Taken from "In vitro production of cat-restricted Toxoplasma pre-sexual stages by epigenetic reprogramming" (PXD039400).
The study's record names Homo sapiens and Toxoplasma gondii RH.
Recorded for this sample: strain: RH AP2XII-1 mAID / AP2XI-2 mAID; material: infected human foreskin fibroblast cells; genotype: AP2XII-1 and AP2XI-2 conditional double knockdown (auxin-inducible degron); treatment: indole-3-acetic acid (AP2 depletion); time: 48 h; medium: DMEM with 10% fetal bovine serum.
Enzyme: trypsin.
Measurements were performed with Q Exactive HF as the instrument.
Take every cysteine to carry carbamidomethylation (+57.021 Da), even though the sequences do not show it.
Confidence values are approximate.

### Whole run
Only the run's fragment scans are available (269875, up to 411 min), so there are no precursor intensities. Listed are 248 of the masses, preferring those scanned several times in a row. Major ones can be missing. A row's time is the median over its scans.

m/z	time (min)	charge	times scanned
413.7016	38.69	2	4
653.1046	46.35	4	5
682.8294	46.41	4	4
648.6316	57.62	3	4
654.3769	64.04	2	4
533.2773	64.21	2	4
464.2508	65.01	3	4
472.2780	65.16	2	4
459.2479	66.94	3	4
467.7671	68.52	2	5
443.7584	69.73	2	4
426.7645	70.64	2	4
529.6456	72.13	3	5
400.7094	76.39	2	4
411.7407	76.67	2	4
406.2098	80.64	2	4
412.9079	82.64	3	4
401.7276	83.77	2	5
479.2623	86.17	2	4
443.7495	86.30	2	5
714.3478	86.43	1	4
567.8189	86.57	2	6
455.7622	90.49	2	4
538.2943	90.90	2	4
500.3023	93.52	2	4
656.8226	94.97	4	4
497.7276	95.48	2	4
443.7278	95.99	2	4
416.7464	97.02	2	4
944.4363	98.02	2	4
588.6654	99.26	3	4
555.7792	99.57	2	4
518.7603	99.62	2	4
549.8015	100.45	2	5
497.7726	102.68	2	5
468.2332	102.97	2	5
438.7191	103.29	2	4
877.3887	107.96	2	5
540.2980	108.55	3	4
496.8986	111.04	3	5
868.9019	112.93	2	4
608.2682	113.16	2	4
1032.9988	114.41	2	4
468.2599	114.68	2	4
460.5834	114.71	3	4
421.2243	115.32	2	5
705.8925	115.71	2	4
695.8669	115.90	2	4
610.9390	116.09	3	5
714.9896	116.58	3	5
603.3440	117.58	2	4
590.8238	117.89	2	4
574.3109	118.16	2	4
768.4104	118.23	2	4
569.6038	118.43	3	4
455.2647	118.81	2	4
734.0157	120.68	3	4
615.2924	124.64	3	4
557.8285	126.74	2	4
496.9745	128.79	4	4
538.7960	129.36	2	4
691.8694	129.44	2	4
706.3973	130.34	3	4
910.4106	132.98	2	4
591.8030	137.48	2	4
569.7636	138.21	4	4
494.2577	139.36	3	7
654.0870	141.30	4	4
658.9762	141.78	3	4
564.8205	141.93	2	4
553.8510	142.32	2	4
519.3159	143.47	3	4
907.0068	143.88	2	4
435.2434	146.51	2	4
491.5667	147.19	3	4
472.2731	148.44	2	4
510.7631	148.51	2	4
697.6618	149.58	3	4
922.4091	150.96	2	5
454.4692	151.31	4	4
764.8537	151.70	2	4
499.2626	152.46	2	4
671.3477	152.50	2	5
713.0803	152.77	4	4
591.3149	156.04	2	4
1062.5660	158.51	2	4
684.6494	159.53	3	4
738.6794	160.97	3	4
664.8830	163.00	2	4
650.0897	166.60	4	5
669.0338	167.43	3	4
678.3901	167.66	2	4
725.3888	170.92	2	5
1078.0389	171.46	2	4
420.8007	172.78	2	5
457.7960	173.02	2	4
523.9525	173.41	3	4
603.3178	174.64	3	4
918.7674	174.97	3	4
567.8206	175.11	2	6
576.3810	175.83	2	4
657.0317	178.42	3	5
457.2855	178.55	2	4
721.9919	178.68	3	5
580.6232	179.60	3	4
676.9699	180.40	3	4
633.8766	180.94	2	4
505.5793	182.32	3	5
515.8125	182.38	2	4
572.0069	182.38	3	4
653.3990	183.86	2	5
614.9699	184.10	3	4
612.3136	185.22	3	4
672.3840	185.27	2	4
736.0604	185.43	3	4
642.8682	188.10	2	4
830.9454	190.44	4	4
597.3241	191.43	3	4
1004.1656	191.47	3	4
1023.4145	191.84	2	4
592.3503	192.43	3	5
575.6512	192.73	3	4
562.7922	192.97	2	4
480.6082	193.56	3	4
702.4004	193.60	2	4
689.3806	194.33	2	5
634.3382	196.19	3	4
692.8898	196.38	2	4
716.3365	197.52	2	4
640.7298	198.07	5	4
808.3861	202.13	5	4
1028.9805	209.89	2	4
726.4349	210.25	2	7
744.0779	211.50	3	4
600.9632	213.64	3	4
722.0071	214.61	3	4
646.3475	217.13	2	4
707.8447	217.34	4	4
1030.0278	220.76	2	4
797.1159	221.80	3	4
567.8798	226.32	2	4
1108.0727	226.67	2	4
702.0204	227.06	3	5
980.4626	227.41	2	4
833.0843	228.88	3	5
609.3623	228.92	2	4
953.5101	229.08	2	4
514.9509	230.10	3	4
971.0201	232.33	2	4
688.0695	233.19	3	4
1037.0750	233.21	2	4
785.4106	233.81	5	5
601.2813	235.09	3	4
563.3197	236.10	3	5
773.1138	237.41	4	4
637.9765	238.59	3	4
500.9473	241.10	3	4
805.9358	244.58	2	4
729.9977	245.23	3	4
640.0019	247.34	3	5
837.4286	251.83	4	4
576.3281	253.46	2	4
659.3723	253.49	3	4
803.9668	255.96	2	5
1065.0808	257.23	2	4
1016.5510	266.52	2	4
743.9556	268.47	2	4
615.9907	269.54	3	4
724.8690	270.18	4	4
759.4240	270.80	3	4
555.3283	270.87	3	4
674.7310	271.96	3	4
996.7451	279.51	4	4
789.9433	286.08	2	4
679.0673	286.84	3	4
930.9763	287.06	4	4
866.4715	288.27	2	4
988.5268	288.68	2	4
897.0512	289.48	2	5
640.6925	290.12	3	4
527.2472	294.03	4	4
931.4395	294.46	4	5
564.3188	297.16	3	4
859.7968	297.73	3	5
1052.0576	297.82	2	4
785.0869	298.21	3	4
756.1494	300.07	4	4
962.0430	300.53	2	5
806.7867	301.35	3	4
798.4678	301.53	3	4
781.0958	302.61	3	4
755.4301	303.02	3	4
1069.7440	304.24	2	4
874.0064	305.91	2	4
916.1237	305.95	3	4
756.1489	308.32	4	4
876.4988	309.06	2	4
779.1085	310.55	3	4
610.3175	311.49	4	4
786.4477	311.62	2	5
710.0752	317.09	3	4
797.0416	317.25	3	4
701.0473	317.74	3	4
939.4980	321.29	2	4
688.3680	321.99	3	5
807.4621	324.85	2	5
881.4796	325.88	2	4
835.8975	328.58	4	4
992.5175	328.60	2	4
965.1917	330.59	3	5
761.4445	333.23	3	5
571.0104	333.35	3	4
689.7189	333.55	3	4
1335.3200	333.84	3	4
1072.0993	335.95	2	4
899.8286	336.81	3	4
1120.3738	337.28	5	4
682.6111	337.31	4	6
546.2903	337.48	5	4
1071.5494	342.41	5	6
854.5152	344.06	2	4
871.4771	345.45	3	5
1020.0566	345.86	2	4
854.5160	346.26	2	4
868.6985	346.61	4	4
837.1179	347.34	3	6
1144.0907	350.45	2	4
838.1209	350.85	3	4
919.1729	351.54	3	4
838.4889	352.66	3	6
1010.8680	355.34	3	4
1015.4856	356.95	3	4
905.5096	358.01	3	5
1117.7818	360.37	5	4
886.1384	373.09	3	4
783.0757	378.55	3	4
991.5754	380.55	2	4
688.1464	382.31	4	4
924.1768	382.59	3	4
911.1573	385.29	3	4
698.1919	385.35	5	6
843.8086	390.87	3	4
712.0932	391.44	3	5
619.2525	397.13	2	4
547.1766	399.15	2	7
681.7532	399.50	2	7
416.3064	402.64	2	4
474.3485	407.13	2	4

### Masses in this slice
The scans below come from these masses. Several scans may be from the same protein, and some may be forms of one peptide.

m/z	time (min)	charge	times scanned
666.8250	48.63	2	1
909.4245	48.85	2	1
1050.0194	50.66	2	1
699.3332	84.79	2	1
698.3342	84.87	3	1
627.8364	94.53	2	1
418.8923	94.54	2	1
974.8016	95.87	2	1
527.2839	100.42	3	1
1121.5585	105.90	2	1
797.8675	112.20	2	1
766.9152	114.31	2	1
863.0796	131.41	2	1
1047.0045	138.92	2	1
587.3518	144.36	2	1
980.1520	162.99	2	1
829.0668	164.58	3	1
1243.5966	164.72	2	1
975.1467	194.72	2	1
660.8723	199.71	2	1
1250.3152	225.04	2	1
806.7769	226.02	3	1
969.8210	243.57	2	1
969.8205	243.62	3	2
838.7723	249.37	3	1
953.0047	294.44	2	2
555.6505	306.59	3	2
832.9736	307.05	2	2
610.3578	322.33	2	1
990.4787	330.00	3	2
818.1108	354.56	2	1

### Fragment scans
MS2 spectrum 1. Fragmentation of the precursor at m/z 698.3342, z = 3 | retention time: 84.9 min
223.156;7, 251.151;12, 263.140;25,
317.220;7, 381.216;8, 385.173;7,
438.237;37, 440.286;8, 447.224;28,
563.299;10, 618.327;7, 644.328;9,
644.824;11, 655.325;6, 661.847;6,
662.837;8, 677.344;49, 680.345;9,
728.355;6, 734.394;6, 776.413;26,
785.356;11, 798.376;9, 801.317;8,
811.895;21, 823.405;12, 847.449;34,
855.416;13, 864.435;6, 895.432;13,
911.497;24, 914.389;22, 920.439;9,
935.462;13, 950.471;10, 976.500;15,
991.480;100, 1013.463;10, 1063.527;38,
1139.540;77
Annotated peaks:
677.344 → y6
1063.527 → y10
847.449 → y8
776.413 → y7
976.500 → y9
563.299 → y5
Candidate: QEETGKEEVSEAVNMSGLR (confidence 0.90)

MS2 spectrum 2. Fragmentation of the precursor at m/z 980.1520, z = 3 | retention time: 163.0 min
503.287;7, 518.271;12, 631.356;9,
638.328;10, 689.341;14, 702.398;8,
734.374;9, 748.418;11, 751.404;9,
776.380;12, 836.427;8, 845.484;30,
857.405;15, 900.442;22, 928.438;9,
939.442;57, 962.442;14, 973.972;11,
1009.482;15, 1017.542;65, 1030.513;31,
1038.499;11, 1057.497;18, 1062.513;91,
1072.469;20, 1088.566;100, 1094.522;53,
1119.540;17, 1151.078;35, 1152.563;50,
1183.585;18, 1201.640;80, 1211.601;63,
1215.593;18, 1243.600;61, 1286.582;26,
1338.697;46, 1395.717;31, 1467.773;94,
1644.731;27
Annotated peaks:
1088.566 → y12
1062.513 → y24-CH4SO^2+
1201.640 → y13
1017.542 → y11
1211.601 → y28-CH4SO^2+
1243.600 → y28^2+
1094.522 → y24^2+
1338.697 → y14
1151.078 → y25^2+
1395.717 → y15
845.484 → y9
1057.497 → y23-NH3^2+
518.271 → y6
638.328 → b8
751.404 → b9
734.374 → b9-NH3
631.356 → y7
Candidate: GANPLGGALGNAM[Oxidation]GAGM[Oxidation]AGHLAGDTLLGAGASR (confidence 0.90)

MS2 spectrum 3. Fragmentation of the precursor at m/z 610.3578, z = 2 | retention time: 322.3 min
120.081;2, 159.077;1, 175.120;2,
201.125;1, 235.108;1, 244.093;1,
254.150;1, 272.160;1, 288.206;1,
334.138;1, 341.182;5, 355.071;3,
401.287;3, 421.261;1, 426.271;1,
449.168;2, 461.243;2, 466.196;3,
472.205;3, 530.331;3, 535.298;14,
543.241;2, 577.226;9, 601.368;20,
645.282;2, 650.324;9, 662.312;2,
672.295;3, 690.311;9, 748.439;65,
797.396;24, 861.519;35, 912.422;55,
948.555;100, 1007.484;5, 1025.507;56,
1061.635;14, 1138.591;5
Annotated peaks:
948.555 → y8
748.439 → y6
861.519 → y7
601.368 → y5
1061.635 → y9
341.182 → b4-H2O
530.331 → y4
401.287 → y3
175.120 → y1
120.081 → F immonium
461.243 → internal-LFAE
201.125 → internal-LS
272.160 → b3
288.206 → y2
254.150 → b3-H2O
159.077 → b2
Candidate: SALSLFAELIR (confidence 0.99)

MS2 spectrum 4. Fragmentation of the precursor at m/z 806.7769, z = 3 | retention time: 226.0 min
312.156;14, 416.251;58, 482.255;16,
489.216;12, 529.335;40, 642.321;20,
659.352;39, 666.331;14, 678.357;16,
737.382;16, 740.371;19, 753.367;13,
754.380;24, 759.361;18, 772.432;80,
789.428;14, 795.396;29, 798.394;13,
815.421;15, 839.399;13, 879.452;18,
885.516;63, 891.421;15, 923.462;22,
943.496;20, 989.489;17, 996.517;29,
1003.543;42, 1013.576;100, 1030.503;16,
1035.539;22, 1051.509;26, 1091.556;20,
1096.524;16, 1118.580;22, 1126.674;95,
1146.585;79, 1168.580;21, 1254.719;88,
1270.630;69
Annotated peaks:
1013.576 → y8
1126.674 → y9
1254.719 → y10
772.432 → y6
1146.585 → b11-H2O
885.516 → y7
659.352 → y5
795.396 → b8
1051.509 → b10
923.462 → b9
642.321 → y5-NH3
482.255 → b5
312.156 → b3
Candidate: DPVVAANQQQLQLQLLQELNR (confidence 0.99)

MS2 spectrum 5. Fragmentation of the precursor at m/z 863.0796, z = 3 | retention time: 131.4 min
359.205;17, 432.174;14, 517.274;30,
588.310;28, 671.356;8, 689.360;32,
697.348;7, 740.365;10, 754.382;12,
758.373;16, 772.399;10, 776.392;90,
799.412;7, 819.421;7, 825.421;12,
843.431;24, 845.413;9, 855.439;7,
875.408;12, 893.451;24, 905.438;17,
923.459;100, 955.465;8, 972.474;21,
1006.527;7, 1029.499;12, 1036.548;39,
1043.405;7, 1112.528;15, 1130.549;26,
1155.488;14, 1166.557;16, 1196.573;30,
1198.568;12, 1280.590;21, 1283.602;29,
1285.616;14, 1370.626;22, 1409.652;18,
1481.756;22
Annotated peaks:
923.459 → y9
776.392 → y8
1036.548 → y10
689.360 → y7
517.274 → y5
1196.573 → y11
1283.602 → y12
588.310 → y6
1130.549 → b12
843.431 → b9
1370.626 → y13
972.474 → b10
905.438 → y9-H2O
359.205 → y3
758.373 → y8-H2O
1112.528 → b12-H2O
825.421 → b9-H2O
1029.499 → b11
754.382 → b8-H2O
772.399 → b8
671.356 → y7-H2O
955.465 → b10-NH3
Candidate: FGAPQGTLAEGTSSSCLFSTAGTPSR (confidence 0.99)

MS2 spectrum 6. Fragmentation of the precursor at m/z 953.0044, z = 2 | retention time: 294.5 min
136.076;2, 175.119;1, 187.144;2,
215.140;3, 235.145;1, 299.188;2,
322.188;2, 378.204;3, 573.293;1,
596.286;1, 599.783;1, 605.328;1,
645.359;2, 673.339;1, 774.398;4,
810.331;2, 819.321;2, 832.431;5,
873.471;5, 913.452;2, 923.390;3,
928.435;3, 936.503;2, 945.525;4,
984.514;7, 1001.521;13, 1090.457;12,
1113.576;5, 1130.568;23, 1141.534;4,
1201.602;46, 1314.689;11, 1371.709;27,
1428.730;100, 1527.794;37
Annotated peaks:
1428.730 → y13
1201.602 → y10
1527.794 → y14
1371.709 → y12
1130.568 → y9
1001.521 → y8
1314.689 → y11
984.514 → y8-NH3
873.471 → y7
1113.576 → b11-H2O
774.398 → y6
215.140 → b2
378.204 → b3
187.144 → a2
645.359 → y5
136.076 → Y immonium
573.293 → b6-H2O
175.119 → y1
Candidate: TLYVGGLAEQVEEEVLR (confidence 0.99)

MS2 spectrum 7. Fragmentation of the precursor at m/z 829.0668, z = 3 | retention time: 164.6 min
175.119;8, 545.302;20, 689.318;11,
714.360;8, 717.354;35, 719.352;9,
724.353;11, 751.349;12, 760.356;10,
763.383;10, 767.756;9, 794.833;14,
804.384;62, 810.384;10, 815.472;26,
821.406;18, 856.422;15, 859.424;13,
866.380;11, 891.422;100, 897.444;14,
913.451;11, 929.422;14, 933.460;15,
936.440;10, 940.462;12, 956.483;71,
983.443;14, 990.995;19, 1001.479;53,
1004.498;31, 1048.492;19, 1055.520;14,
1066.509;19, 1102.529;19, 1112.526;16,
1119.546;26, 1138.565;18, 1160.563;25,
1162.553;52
Annotated peaks:
891.422 → y9
804.384 → y8
1162.553 → b12-NH3
717.354 → y7
1004.498 → y10
1119.546 → y11
545.302 → y5
810.384 → b9
175.119 → y1
Candidate: GTSLPDPAAQLQDADLSSGDLAADR with an M+1 precursor (confidence 0.70); GTSLPDPAAQLQ[Deamidated]DADLSSGDLAADR (confidence 0.10); GTSLPDPAAQ[Deamidated]LQDADLSSGDLAADR (confidence 0.10)
Either deamidation, or the instrument picked a heavier isotope.

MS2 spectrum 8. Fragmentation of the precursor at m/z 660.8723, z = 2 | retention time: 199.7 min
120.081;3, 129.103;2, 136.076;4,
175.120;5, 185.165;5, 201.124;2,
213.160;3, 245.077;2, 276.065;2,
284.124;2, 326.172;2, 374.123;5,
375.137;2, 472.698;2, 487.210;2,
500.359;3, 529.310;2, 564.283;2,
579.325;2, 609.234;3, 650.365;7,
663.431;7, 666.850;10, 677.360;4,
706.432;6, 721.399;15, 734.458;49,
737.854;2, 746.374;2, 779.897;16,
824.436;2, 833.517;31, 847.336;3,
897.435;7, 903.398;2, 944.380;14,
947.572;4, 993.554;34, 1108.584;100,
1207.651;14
Annotated peaks:
1108.584 → y9
734.458 → y6
993.554 → y8
833.517 → y7
1207.651 → y10
185.165 → a2
175.120 → y1
136.076 → Y immonium
500.359 → y4
213.160 → b2
276.065 → internal-DC
Candidate: LVDCVAYVLLR (confidence 0.99)

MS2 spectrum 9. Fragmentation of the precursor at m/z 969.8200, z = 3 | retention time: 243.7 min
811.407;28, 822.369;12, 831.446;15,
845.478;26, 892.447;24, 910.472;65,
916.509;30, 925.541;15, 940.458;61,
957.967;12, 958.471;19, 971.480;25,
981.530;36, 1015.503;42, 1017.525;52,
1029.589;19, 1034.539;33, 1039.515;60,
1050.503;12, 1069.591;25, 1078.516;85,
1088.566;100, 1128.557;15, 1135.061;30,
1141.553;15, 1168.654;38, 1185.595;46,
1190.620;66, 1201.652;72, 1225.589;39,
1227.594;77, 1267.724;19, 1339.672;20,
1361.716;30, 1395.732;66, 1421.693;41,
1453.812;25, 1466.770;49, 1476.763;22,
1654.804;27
Annotated peaks:
1088.566 → y12
1078.516 → y24^2+
1227.594 → y28^2+
1201.652 → y13
1395.732 → y15
1017.525 → y11
1466.770 → y16
1135.061 → y25^2+
1654.804 → y18
845.478 → y9
Candidate: GANPLGGALGNAMGAGMAGHLAGDTLLGAGASR with an M+1 precursor (confidence 0.85)

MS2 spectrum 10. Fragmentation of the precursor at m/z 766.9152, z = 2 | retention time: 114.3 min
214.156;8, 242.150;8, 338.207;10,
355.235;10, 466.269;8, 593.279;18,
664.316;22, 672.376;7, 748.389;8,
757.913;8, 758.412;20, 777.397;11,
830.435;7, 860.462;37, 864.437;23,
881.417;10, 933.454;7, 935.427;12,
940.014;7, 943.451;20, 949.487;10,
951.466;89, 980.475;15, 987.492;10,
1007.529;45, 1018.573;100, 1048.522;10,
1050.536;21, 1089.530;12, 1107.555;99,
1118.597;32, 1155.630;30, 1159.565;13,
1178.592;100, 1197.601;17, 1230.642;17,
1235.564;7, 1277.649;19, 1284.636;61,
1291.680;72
Annotated peaks:
1178.592 → y12
1107.555 → y11
951.466 → y9
1291.680 → y13
864.437 → y8
664.316 → y6
1050.536 → y10
593.279 → y5
777.397 → y7
338.207 → b3-NH3
355.235 → b3
242.150 → b2
466.269 → b5-NH3
757.913 → parent-H2O^2+
214.156 → a2
933.454 → y9-H2O
Candidate: QLLAGVSSLATESEK (confidence 0.99)

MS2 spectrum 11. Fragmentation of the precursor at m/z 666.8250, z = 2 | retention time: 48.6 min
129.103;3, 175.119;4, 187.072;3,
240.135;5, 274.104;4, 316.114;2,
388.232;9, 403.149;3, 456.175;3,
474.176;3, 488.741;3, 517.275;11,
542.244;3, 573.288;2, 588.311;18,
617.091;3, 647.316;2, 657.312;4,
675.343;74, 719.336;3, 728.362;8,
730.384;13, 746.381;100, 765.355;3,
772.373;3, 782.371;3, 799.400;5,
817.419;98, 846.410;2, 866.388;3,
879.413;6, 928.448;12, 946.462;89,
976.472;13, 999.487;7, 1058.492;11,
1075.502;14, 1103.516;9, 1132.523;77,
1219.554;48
Annotated peaks:
746.381 → y8
817.419 → y9
946.462 → y10
1132.523 → y12
675.343 → y7
1219.554 → y13
588.311 → y6
1075.502 → y11
928.448 → y10-H2O
517.275 → y5
388.232 → y4
799.400 → y9-H2O
240.135 → b3-H2O
175.119 → y1
274.104 → internal-SGE
187.072 → internal-GE
403.149 → internal-SGEE
316.114 → internal-GEE
Candidate: LSGEEAASAEAAAR (confidence 0.99)

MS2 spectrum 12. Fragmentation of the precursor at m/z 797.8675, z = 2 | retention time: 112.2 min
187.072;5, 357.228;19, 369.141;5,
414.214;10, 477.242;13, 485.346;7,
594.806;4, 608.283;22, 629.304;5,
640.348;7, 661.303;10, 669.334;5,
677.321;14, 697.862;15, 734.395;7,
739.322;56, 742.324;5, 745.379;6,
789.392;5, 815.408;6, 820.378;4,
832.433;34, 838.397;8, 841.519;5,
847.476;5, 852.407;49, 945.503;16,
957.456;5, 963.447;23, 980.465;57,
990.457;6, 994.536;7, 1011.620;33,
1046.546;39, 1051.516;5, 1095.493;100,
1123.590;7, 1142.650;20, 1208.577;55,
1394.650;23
Annotated peaks:
1095.493 → y9
980.465 → y8
739.322 → y6
1208.577 → y10
852.407 → y7
1394.650 → y12
963.447 → y8-NH3
608.283 → y5
477.242 → y4
838.397 → b8-H2O
187.072 → internal-GE
369.141 → b4-H2O
Candidate: EAGELDQLMMSSQR (confidence 0.99)

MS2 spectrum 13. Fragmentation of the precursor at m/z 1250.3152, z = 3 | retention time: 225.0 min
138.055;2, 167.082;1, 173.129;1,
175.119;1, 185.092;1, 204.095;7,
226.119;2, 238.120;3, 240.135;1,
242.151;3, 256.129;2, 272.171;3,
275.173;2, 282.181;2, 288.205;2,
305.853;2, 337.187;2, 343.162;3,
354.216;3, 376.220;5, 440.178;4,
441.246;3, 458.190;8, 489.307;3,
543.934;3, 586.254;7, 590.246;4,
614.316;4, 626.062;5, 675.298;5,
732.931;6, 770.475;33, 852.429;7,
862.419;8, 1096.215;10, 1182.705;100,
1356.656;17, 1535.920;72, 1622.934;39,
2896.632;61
Annotated peaks:
1182.705 → y12
1535.920 → y15
1622.934 → y16
770.475 → y8
458.190 → internal-EEAQ
376.220 → y4
354.216 → internal-PQK
489.307 → y5
238.120 → internal-PSA-H2O
441.246 → internal-SPQK
343.162 → internal-PSAS
242.151 → internal-IQ
275.173 → y3
226.119 → internal-PQ
282.181 → internal-LPA
256.129 → internal-PSA
185.092 → internal-PS
173.129 → a2
167.082 → internal-PS-H2O
Candidate: VTPSASDQTFSSIQFAEEAQSPQKPTTLPALLTAGK with an M+2 precursor (confidence 0.55)

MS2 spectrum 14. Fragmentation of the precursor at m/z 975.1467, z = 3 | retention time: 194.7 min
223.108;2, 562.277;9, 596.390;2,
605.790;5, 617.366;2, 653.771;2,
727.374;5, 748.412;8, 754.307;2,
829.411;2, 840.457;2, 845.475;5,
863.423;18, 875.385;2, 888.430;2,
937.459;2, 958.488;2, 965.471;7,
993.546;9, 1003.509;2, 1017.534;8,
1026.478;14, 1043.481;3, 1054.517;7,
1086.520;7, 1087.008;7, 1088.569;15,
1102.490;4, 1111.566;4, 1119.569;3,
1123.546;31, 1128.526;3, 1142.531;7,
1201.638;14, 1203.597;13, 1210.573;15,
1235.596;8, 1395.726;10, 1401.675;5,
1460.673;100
Compared with scan 2, this peptide measures about 15.02 Da lighter. The peaks in common include that scan's y9, y11, y12, y13 and y15.
Annotated peaks:
863.423 → y19^2+
1088.569 → y12
1201.638 → y13
1203.597 → b27^2+
1395.726 → y15
1017.534 → y11
1235.596 → y28^2+
1086.520 → y24^2+
1054.517 → y24-CH4SO^2+
965.471 → y21^2+
845.475 → y9
Candidate: GAN[Deamidated]PLGGALGNAM[Oxidation]GAGMAGHLAGDTLLGAGASR (confidence 0.60); GANPLGGALGNAM[Oxidation]GAGMAGHLAGDTLLGAGASR with an M+1 precursor (confidence 0.15); GANPLGGALGNAMGAGM[Oxidation]AGHLAGDTLLGAGASR with an M+1 precursor (confidence 0.10)

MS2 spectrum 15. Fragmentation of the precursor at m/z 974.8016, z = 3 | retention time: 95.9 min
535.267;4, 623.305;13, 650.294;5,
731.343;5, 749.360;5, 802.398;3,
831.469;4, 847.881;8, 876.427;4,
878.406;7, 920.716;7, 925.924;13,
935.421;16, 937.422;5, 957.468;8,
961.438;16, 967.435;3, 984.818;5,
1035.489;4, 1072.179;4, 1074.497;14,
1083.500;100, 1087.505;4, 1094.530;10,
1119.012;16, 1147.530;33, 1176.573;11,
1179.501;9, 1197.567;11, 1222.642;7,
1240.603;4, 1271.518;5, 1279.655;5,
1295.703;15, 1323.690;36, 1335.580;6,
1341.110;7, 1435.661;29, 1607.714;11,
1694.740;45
Annotated peaks:
1083.500 → y22^2+
1694.740 → y17
1147.530 → y24^2+
1435.661 → y14
1119.012 → y23^2+
961.438 → y20^2+
1074.497 → y22-H2O^2+
925.924 → y19^2+
1176.573 → y11
1607.714 → y16
847.881 → y17^2+
831.469 → y8
Candidate: LQTGEVGAPFAGVSGDSGDSEEGREALASK with an M+1 precursor (confidence 0.90)

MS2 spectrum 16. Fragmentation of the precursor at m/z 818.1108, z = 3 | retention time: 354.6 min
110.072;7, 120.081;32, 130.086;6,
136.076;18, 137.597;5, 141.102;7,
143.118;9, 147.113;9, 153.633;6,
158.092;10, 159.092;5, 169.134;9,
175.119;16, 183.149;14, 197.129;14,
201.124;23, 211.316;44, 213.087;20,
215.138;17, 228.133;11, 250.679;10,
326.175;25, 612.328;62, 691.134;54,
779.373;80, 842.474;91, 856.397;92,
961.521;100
Annotated peaks: -
Candidate: no peptide assigned

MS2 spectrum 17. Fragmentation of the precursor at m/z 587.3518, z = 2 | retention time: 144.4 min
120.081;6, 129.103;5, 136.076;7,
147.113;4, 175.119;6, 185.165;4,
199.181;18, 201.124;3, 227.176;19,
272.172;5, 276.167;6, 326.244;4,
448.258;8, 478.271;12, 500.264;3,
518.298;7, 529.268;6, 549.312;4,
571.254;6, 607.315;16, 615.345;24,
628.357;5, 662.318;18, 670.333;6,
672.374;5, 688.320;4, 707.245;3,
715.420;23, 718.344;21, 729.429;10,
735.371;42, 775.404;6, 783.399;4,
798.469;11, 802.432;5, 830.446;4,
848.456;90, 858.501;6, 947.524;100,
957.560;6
Annotated peaks:
947.524 → y8
848.456 → y7
735.371 → y6
718.344 → y6-NH3
227.176 → b2
199.181 → a2
607.315 → y5
478.271 → y4
129.103 → y1-H2O
830.446 → y7-H2O
326.244 → b3
147.113 → y1
Candidate: LLVLQESMIK (confidence 0.99)

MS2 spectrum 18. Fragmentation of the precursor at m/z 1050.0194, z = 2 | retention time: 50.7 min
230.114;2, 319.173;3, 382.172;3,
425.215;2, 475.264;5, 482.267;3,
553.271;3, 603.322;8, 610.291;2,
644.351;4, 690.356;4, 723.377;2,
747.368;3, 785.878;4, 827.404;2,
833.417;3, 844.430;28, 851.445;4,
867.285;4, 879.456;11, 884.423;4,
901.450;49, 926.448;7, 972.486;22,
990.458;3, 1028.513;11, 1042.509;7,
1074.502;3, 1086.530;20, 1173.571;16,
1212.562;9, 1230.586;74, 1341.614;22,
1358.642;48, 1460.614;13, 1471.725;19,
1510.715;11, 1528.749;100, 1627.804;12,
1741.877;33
Annotated peaks:
1528.749 → y18
1230.586 → y15
901.450 → y11
1358.642 → y16
844.430 → y10
1341.614 → y16-NH3
972.486 → y12
1086.530 → y13
1471.725 → y17
1173.571 → y14
1627.804 → y19
603.322 → y7
475.264 → y5
690.356 → y8
851.445 → b9-H2O
884.423 → y11-NH3
319.173 → y3
553.271 → b6-H2O
827.404 → y10-NH3
610.291 → b7-H2O
723.377 → b8-H2O
230.114 → b2
Candidate: TQQGGVGLQGSNAGPGSGAGVGSR (confidence 0.99)

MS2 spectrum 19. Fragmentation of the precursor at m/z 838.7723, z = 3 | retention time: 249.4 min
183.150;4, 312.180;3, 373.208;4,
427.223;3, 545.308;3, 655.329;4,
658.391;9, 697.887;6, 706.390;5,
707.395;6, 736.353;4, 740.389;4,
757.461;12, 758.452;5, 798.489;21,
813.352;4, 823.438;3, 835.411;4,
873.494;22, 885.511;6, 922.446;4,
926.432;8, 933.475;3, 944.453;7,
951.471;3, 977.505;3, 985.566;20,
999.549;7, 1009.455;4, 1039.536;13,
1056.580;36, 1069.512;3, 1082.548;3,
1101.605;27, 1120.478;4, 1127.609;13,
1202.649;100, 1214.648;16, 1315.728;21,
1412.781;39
Annotated peaks:
1056.580 → y11
798.489 → y8
1214.648 → y13
1039.536 → b10-H2O
1127.609 → y12
926.432 → b9-H2O
999.549 → y10
944.453 → b9
885.511 → y9
813.352 → b8-H2O
Candidate: EASLNMANLIATASAGNSPSGGLIVR (confidence 0.90)

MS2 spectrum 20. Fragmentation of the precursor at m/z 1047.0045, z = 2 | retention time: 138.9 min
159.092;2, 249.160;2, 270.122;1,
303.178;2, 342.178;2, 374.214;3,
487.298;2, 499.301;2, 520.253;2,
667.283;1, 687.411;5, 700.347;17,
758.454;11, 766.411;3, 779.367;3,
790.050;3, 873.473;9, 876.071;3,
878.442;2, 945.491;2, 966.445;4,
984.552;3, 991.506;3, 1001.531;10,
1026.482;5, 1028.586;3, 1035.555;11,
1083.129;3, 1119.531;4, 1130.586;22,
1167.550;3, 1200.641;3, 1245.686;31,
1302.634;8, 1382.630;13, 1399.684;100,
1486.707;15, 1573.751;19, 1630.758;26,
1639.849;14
Annotated peaks:
1399.684 → y14
1630.758 → y17
1130.586 → y11
1573.751 → y16
700.347 → y14^2+
1486.707 → y15
1382.630 → y14-NH3
758.454 → y8
1001.531 → y10
873.473 → y9
1302.634 → y13
687.411 → y7
374.214 → y4
487.298 → y5
249.160 → a2
159.092 → W immonium
520.253 → b4
303.178 → y3
Candidate: IYWGSSPGDEQDASLLAAGR (confidence 0.99)

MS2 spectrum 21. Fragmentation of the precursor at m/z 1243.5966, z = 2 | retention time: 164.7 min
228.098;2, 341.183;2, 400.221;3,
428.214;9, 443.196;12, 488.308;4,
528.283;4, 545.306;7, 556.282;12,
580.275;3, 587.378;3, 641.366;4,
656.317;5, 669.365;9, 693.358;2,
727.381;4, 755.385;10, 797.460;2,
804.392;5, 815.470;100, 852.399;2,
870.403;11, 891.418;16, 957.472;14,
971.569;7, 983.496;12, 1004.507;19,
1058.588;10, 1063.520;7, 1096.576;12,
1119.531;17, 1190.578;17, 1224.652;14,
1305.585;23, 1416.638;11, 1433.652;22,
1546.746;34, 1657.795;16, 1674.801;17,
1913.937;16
Annotated peaks:
1546.746 → y15
1305.585 → y13
1433.652 → y14
1004.507 → y10
1674.801 → y16
1190.578 → y12
1119.531 → y11
891.418 → y9
1913.937 → y19
1657.795 → y16-NH3
957.472 → y19^2+
1416.638 → y14-NH3
428.214 → internal-LQDA
545.306 → y5
1063.520 → y21^2+
804.392 → y8
528.283 → y5-NH3
580.275 → internal-PDPAAQ
228.098 → b3-H2O
341.183 → b4-H2O
Candidate: GTSLPDPAAQLQDADLSSGDLAADR with an M+2 precursor (confidence 0.99)

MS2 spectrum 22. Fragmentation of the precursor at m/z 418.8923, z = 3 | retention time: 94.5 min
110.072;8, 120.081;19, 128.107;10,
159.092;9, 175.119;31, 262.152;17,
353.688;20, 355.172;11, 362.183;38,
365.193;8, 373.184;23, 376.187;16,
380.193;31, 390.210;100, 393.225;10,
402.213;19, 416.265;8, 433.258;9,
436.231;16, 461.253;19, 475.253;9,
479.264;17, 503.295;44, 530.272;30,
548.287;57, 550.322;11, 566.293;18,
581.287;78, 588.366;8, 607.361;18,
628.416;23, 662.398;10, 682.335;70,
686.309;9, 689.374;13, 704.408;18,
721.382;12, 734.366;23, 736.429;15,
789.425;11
Annotated peaks:
390.210 → y3
548.287 → b5-H2O
503.295 → y4
362.183 → b3-H2O
380.193 → b3
175.119 → y1
373.184 → y3-NH3
734.366 → b6-H2O
461.253 → b4-H2O
566.293 → b5
262.152 → y2
479.264 → b4
689.374 → y5
159.092 → W immonium
110.072 → H immonium
Candidate: EIHVSWLQSR (confidence 0.99)

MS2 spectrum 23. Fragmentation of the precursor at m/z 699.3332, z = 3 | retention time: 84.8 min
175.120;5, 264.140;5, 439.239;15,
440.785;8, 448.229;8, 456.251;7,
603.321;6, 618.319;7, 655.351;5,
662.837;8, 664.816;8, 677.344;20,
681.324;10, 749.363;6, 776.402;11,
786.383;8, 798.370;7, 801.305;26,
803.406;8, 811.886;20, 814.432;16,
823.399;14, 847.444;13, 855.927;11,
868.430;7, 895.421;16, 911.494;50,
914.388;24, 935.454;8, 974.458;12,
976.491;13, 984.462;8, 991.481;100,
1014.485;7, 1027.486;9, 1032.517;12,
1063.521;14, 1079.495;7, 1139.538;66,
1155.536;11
Annotated peaks:
914.388 → b8-NH3
677.344 → y6
1063.521 → y10
976.491 → y9
847.444 → y8
974.458 → y18-NH3^2+
776.402 → y7
803.406 → y15^2+
175.120 → y1
Candidate: QEETGKEEVSEAVNMSGLR with an M+3 precursor (confidence 0.55); Q[Deamidated]EETGKEEVSEAVNMSGLR with an M+2 precursor (confidence 0.35)
Either deamidation, or the instrument picked a heavier isotope.

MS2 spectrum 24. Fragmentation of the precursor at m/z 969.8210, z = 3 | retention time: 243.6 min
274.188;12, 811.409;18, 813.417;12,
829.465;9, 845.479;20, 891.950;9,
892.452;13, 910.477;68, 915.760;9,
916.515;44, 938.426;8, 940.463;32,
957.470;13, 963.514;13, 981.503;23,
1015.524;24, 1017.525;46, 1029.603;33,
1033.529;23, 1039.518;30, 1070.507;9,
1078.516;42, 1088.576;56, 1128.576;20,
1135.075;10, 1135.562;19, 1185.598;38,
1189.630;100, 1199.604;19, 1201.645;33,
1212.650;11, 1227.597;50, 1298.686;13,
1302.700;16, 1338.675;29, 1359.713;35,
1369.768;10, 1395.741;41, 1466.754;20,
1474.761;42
Annotated peaks:
1088.576 → y12
1227.597 → y28^2+
1017.525 → y11
1078.516 → y24^2+
1395.741 → y15
1201.645 → y13
1466.754 → y16
845.479 → y9
892.452 → y20^2+ isotope
957.470 → y21^2+
1135.075 → y25^2+
891.950 → y20^2+
Candidate: GANPLGGALGNAMGAGMAGHLAGDTLLGAGASR with an M+1 precursor (confidence 0.85)

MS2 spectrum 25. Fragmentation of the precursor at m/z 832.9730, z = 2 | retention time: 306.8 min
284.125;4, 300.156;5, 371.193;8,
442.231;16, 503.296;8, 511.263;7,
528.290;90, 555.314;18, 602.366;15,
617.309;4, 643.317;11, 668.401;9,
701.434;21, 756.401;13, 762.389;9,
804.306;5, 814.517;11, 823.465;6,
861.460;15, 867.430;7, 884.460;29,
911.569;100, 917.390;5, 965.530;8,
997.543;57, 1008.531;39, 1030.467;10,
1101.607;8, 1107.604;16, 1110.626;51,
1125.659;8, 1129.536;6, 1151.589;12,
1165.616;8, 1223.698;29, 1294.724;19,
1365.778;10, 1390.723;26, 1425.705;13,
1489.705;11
Annotated peaks:
528.290 → y4
997.543 → y8
1110.626 → y9
884.460 → y7
555.314 → b6
442.231 → b5
756.401 → y6
643.317 → y5
1365.778 → y12
668.401 → b7
371.193 → b4
867.430 → y7-NH3
511.263 → y4-NH3
300.156 → b3
Candidate: DALAALLLQLDPQQR (confidence 0.99)
Apparently also in the isolation window: SATTVLLHAAM[Oxidation]FDDVPLVVSLAGR (3+, m/z 833.78): y5 503.296, y6 602.366, y7 701.434, y8 814.517, b8 823.465, y9 911.569, y11 1125.659, b14 1489.705

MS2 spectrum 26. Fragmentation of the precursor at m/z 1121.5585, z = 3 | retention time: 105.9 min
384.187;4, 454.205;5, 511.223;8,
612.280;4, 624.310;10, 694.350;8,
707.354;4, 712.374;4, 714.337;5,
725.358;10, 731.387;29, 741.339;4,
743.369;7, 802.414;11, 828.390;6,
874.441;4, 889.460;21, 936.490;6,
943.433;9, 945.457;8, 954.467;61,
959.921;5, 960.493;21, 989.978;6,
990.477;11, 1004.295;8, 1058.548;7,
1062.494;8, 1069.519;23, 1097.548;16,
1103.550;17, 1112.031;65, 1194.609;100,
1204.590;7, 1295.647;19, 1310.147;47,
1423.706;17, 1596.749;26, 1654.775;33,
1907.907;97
Annotated peaks:
1194.609 → y12
1907.907 → y20
954.467 → b12
1310.147 → y28^2+
1654.775 → y17
731.387 → y7
889.460 → y9
960.493 → y10
1295.647 → y13
1423.706 → y15
1097.548 → y11
990.477 → y21^2+ isotope
802.414 → y8
725.358 → b10-H2O
624.310 → b9-H2O
511.223 → b8-H2O
945.457 → y20-H2O^2+
743.369 → b10
1204.590 → y26^2+
989.978 → y21^2+
454.205 → b7-H2O
384.187 → internal-PNTA
Candidate: SGAGAGAGLTPNTAVGTAPGVCAGATPHASAPGMLASR with an M+1 precursor (confidence 0.80); SGAGAGAGLTPN[Deamidated]TAVGTAPGVCAGATPHASAPGMLASR (confidence 0.10)
Either deamidation, or the instrument picked a heavier isotope.

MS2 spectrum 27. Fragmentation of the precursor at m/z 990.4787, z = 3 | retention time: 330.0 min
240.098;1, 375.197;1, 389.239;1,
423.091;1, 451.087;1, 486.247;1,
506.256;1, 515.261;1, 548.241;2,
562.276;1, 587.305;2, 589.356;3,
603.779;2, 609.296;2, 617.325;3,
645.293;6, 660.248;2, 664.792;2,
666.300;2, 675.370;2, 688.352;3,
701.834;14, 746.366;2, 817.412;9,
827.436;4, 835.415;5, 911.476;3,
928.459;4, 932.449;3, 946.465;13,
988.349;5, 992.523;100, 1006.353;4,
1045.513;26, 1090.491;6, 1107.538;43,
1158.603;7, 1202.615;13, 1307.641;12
Annotated peaks:
1045.513 → y9
946.465 → y8
817.412 → y7
1158.603 → y10
928.459 → y16-NH3^2+
617.325 → y5
746.366 → y6
515.261 → b5
375.197 → y3
Candidate: AAESRPGIEEGDDLLEEIVEAELEAER (confidence 0.90)

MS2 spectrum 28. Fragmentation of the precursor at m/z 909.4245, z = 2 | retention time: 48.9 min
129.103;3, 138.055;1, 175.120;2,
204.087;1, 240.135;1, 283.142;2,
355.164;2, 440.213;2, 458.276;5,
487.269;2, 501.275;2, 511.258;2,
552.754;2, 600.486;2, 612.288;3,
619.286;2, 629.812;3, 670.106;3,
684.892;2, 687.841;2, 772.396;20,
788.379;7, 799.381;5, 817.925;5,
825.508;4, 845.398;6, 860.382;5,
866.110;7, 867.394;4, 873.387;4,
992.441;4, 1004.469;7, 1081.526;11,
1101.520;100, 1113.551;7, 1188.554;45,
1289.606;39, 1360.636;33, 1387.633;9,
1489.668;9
Annotated peaks:
1101.520 → y11
1188.554 → y12
1289.606 → y13
1360.636 → y14
1489.668 → y15
1004.469 → y10
458.276 → y4
129.103 → a2
511.258 → b6-H2O
175.120 → y1
440.213 → b5-H2O
Candidate: GVATEATSPSEGSGEPSVR (confidence 0.90)

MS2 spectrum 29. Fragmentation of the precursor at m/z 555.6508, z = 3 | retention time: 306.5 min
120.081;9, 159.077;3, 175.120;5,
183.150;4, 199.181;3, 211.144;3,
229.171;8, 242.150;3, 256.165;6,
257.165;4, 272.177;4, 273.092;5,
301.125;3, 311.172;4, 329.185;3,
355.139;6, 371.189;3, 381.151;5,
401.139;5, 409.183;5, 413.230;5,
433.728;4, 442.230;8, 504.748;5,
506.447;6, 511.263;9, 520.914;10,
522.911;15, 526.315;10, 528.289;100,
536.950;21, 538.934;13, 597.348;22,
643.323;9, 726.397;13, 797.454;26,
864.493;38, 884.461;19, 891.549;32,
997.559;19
The same neutral mass as scan 25, in a different charge state and at about the same time. Shared peaks include that scan's b4, b5, y4, y5, y7 and y8.
Annotated peaks:
528.289 → y4
997.559 → y8
884.461 → y7
643.323 → y5
511.263 → y4-NH3
442.230 → b5
256.165 → internal-ALA
175.120 → y1
433.728 → y7-H2O^2+
159.077 → a2
371.189 → b4
Candidate: DALAALLLQLDPQQR (confidence 0.99)

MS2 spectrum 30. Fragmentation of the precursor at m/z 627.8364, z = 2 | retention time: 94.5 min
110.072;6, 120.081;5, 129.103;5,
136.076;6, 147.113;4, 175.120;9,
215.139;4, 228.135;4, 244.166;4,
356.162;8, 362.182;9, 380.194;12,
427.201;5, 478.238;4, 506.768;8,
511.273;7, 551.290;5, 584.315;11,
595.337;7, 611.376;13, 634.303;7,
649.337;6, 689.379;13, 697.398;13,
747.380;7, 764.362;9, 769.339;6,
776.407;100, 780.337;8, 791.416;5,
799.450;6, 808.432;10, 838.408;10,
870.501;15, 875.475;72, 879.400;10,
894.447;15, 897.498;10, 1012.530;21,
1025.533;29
Same neutral mass as scan 22, at another charge and at about the same time. Shared peaks include scan 22's b3, y1 and y5.
Annotated peaks:
776.407 → y6
875.475 → y7
1012.530 → y8
689.379 → y5
380.194 → b3
362.182 → b3-H2O
175.120 → y1
506.768 → y8^2+
110.072 → H immonium
215.139 → a2
Candidate: EIHVSWLQSR (confidence 0.99)

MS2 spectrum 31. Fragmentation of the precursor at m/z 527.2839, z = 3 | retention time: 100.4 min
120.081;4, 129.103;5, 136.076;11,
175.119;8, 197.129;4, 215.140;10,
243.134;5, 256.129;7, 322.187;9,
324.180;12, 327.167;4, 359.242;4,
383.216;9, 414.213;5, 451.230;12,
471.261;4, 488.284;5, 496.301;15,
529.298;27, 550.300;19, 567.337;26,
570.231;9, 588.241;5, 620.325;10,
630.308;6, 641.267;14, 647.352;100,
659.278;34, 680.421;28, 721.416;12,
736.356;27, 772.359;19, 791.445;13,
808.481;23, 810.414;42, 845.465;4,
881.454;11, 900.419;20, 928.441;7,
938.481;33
Annotated peaks:
659.278 → b6
680.421 → y6
567.337 → y5
808.481 → y7
900.419 → b8
772.359 → b7
496.301 → y4
641.267 → b6-H2O
136.076 → Y immonium
570.231 → b5-H2O
383.216 → y3
322.187 → internal-AIH
175.119 → y1
588.241 → b5
Candidate: HGYETALQLAIHAR (confidence 0.99)

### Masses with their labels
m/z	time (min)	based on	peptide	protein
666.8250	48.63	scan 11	LSGEEAASAEAAAR	AP2 domain transcription factor AP2X-7 (A0A7J6JZW0)
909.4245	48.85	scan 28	GVATEATSPSEGSGEPSVR	Uncharacterized protein (A0A7J6KF86)
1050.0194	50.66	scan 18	TQQGGVGLQGSNAGPGSGAGVGSR	AP2 domain transcription factor AP2X-7 (A0A7J6JZW0)
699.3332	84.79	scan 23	QEETGKEEVSEAVNMSGLR with an M+3 precursor (uncertain)	AP2 domain transcription factor AP2X-7 (A0A7J6JZW0)
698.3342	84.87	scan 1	QEETGKEEVSEAVNMSGLR	AP2 domain transcription factor AP2X-7 (A0A7J6JZW0)
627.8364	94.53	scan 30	EIHVSWLQSR	Uncharacterized protein (B6KRG4)
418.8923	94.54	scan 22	EIHVSWLQSR	Uncharacterized protein (B6KRG4)
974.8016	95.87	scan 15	LQTGEVGAPFAGVSGDSGDSEEGREALASK with an M+1 precursor	AP2 domain transcription factor AP2X-7 (A0A7J6JZW0)
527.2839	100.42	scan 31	HGYETALQLAIHAR	AP2 domain transcription factor AP2X-7 (A0A7J6JZW0)
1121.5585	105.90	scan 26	SGAGAGAGLTPNTAVGTAPGVCAGATPHASAPGMLASR with an M+1 precursor (uncertain)	AP2 domain transcription factor AP2X-7 (A0A7J6JZW0)
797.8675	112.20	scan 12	EAGELDQLMMSSQR	AP2 domain transcription factor AP2X-7 (A0A7J6JZW0)
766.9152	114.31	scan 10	QLLAGVSSLATESEK	AP2 domain transcription factor AP2X-7 (A0A7J6JZW0)
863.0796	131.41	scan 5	FGAPQGTLAEGTSSSCLFSTAGTPSR	AP2 domain transcription factor AP2X-7 (A0A7J6JZW0)
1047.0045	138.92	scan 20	IYWGSSPGDEQDASLLAAGR	AP2 domain transcription factor AP2X-7 (A0A7J6JZW0)
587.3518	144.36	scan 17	LLVLQESMIK	AP2 domain transcription factor AP2X-7 (A0A7J6JZW0)
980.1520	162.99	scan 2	GANPLGGALGNAM[Oxidation]GAGM[Oxidation]AGHLAGDTLLGAGASR	AP2 domain transcription factor AP2X-7 (A0A7J6JZW0)
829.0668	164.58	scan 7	GTSLPDPAAQLQDADLSSGDLAADR with an M+1 precursor (uncertain)	AP2 domain transcription factor AP2X-7 (A0A7J6JZW0)
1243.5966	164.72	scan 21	GTSLPDPAAQLQDADLSSGDLAADR with an M+2 precursor	AP2 domain transcription factor AP2X-7 (A0A7J6JZW0)
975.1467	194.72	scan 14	GAN[Deamidated]PLGGALGNAM[Oxidation]GAGMAGHLAGDTLLGAGASR (modification uncertain)	AP2 domain transcription factor AP2X-7 (A0A7J6JZW0)
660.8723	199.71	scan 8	LVDCVAYVLLR	Uncharacterized protein (B6KRG4)
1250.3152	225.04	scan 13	VTPSASDQTFSSIQFAEEAQSPQKPTTLPALLTAGK with an M+2 precursor (uncertain)	AP2 domain transcription factor AP2X-7 (A0A7J6JZW0), if the peptide is right
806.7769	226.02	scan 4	DPVVAANQQQLQLQLLQELNR	AP2 domain transcription factor AP2X-7 (A0A7J6JZW0)
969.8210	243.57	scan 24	GANPLGGALGNAMGAGMAGHLAGDTLLGAGASR with an M+1 precursor	AP2 domain transcription factor AP2X-7 (A0A7J6JZW0)
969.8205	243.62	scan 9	GANPLGGALGNAMGAGMAGHLAGDTLLGAGASR with an M+1 precursor	AP2 domain transcription factor AP2X-7 (A0A7J6JZW0)
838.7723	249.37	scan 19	EASLNMANLIATASAGNSPSGGLIVR	AP2 domain transcription factor AP2X-7 (A0A7J6JZW0)
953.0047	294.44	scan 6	TLYVGGLAEQVEEEVLR	Peptidyl-prolyl cis-trans isomerase E, putative (B9PH35)
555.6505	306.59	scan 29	DALAALLLQLDPQQR	AP2 domain transcription factor AP2X-7 (A0A7J6JZW0)
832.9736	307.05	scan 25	DALAALLLQLDPQQR	AP2 domain transcription factor AP2X-7 (A0A7J6JZW0)
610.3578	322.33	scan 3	SALSLFAELIR	Uncharacterized protein (B6KRG4)
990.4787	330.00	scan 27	AAESRPGIEEGDDLLEEIVEAELEAER	Uncharacterized protein (A0A7J6KF86)
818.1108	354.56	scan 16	unknown	-

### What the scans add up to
- Scans 1, 2, 4, 5, 7, 9, 10, 11, 12, 14, 15, 17, 18, 19, 20, 21, 23, 24, 25, 26, 29 and 31: 16 peptides of AP2 domain transcription factor AP2X-7 (TGRH88_039750, A0A7J6JZW0, Toxoplasma gondii). These scans cover residues 49-73, 98-142, 226-235, 585-598, 692-729, 781-806, 1025-1045, 1220-1252, 1270-1293, 1369-1382, 1388-1407, 1504-1517, 1632-1672 and 1794-1812 of its 1869 residues. Scan 13 may belong here too.
- Scans 3, 8, 22 and 30: 3 peptides of Uncharacterized protein (BN1205_027560, B6KRG4, Toxoplasma gondii). These scans cover residues 1042-1051, 1063-1073 and 1105-1115 of its 1174 residues.
- Scans 27 and 28: 2 peptides of Uncharacterized protein (TGRH88_020950, A0A7J6KF86, Toxoplasma gondii). These scans cover residues 225-243 and 575-601 of its 1072 residues.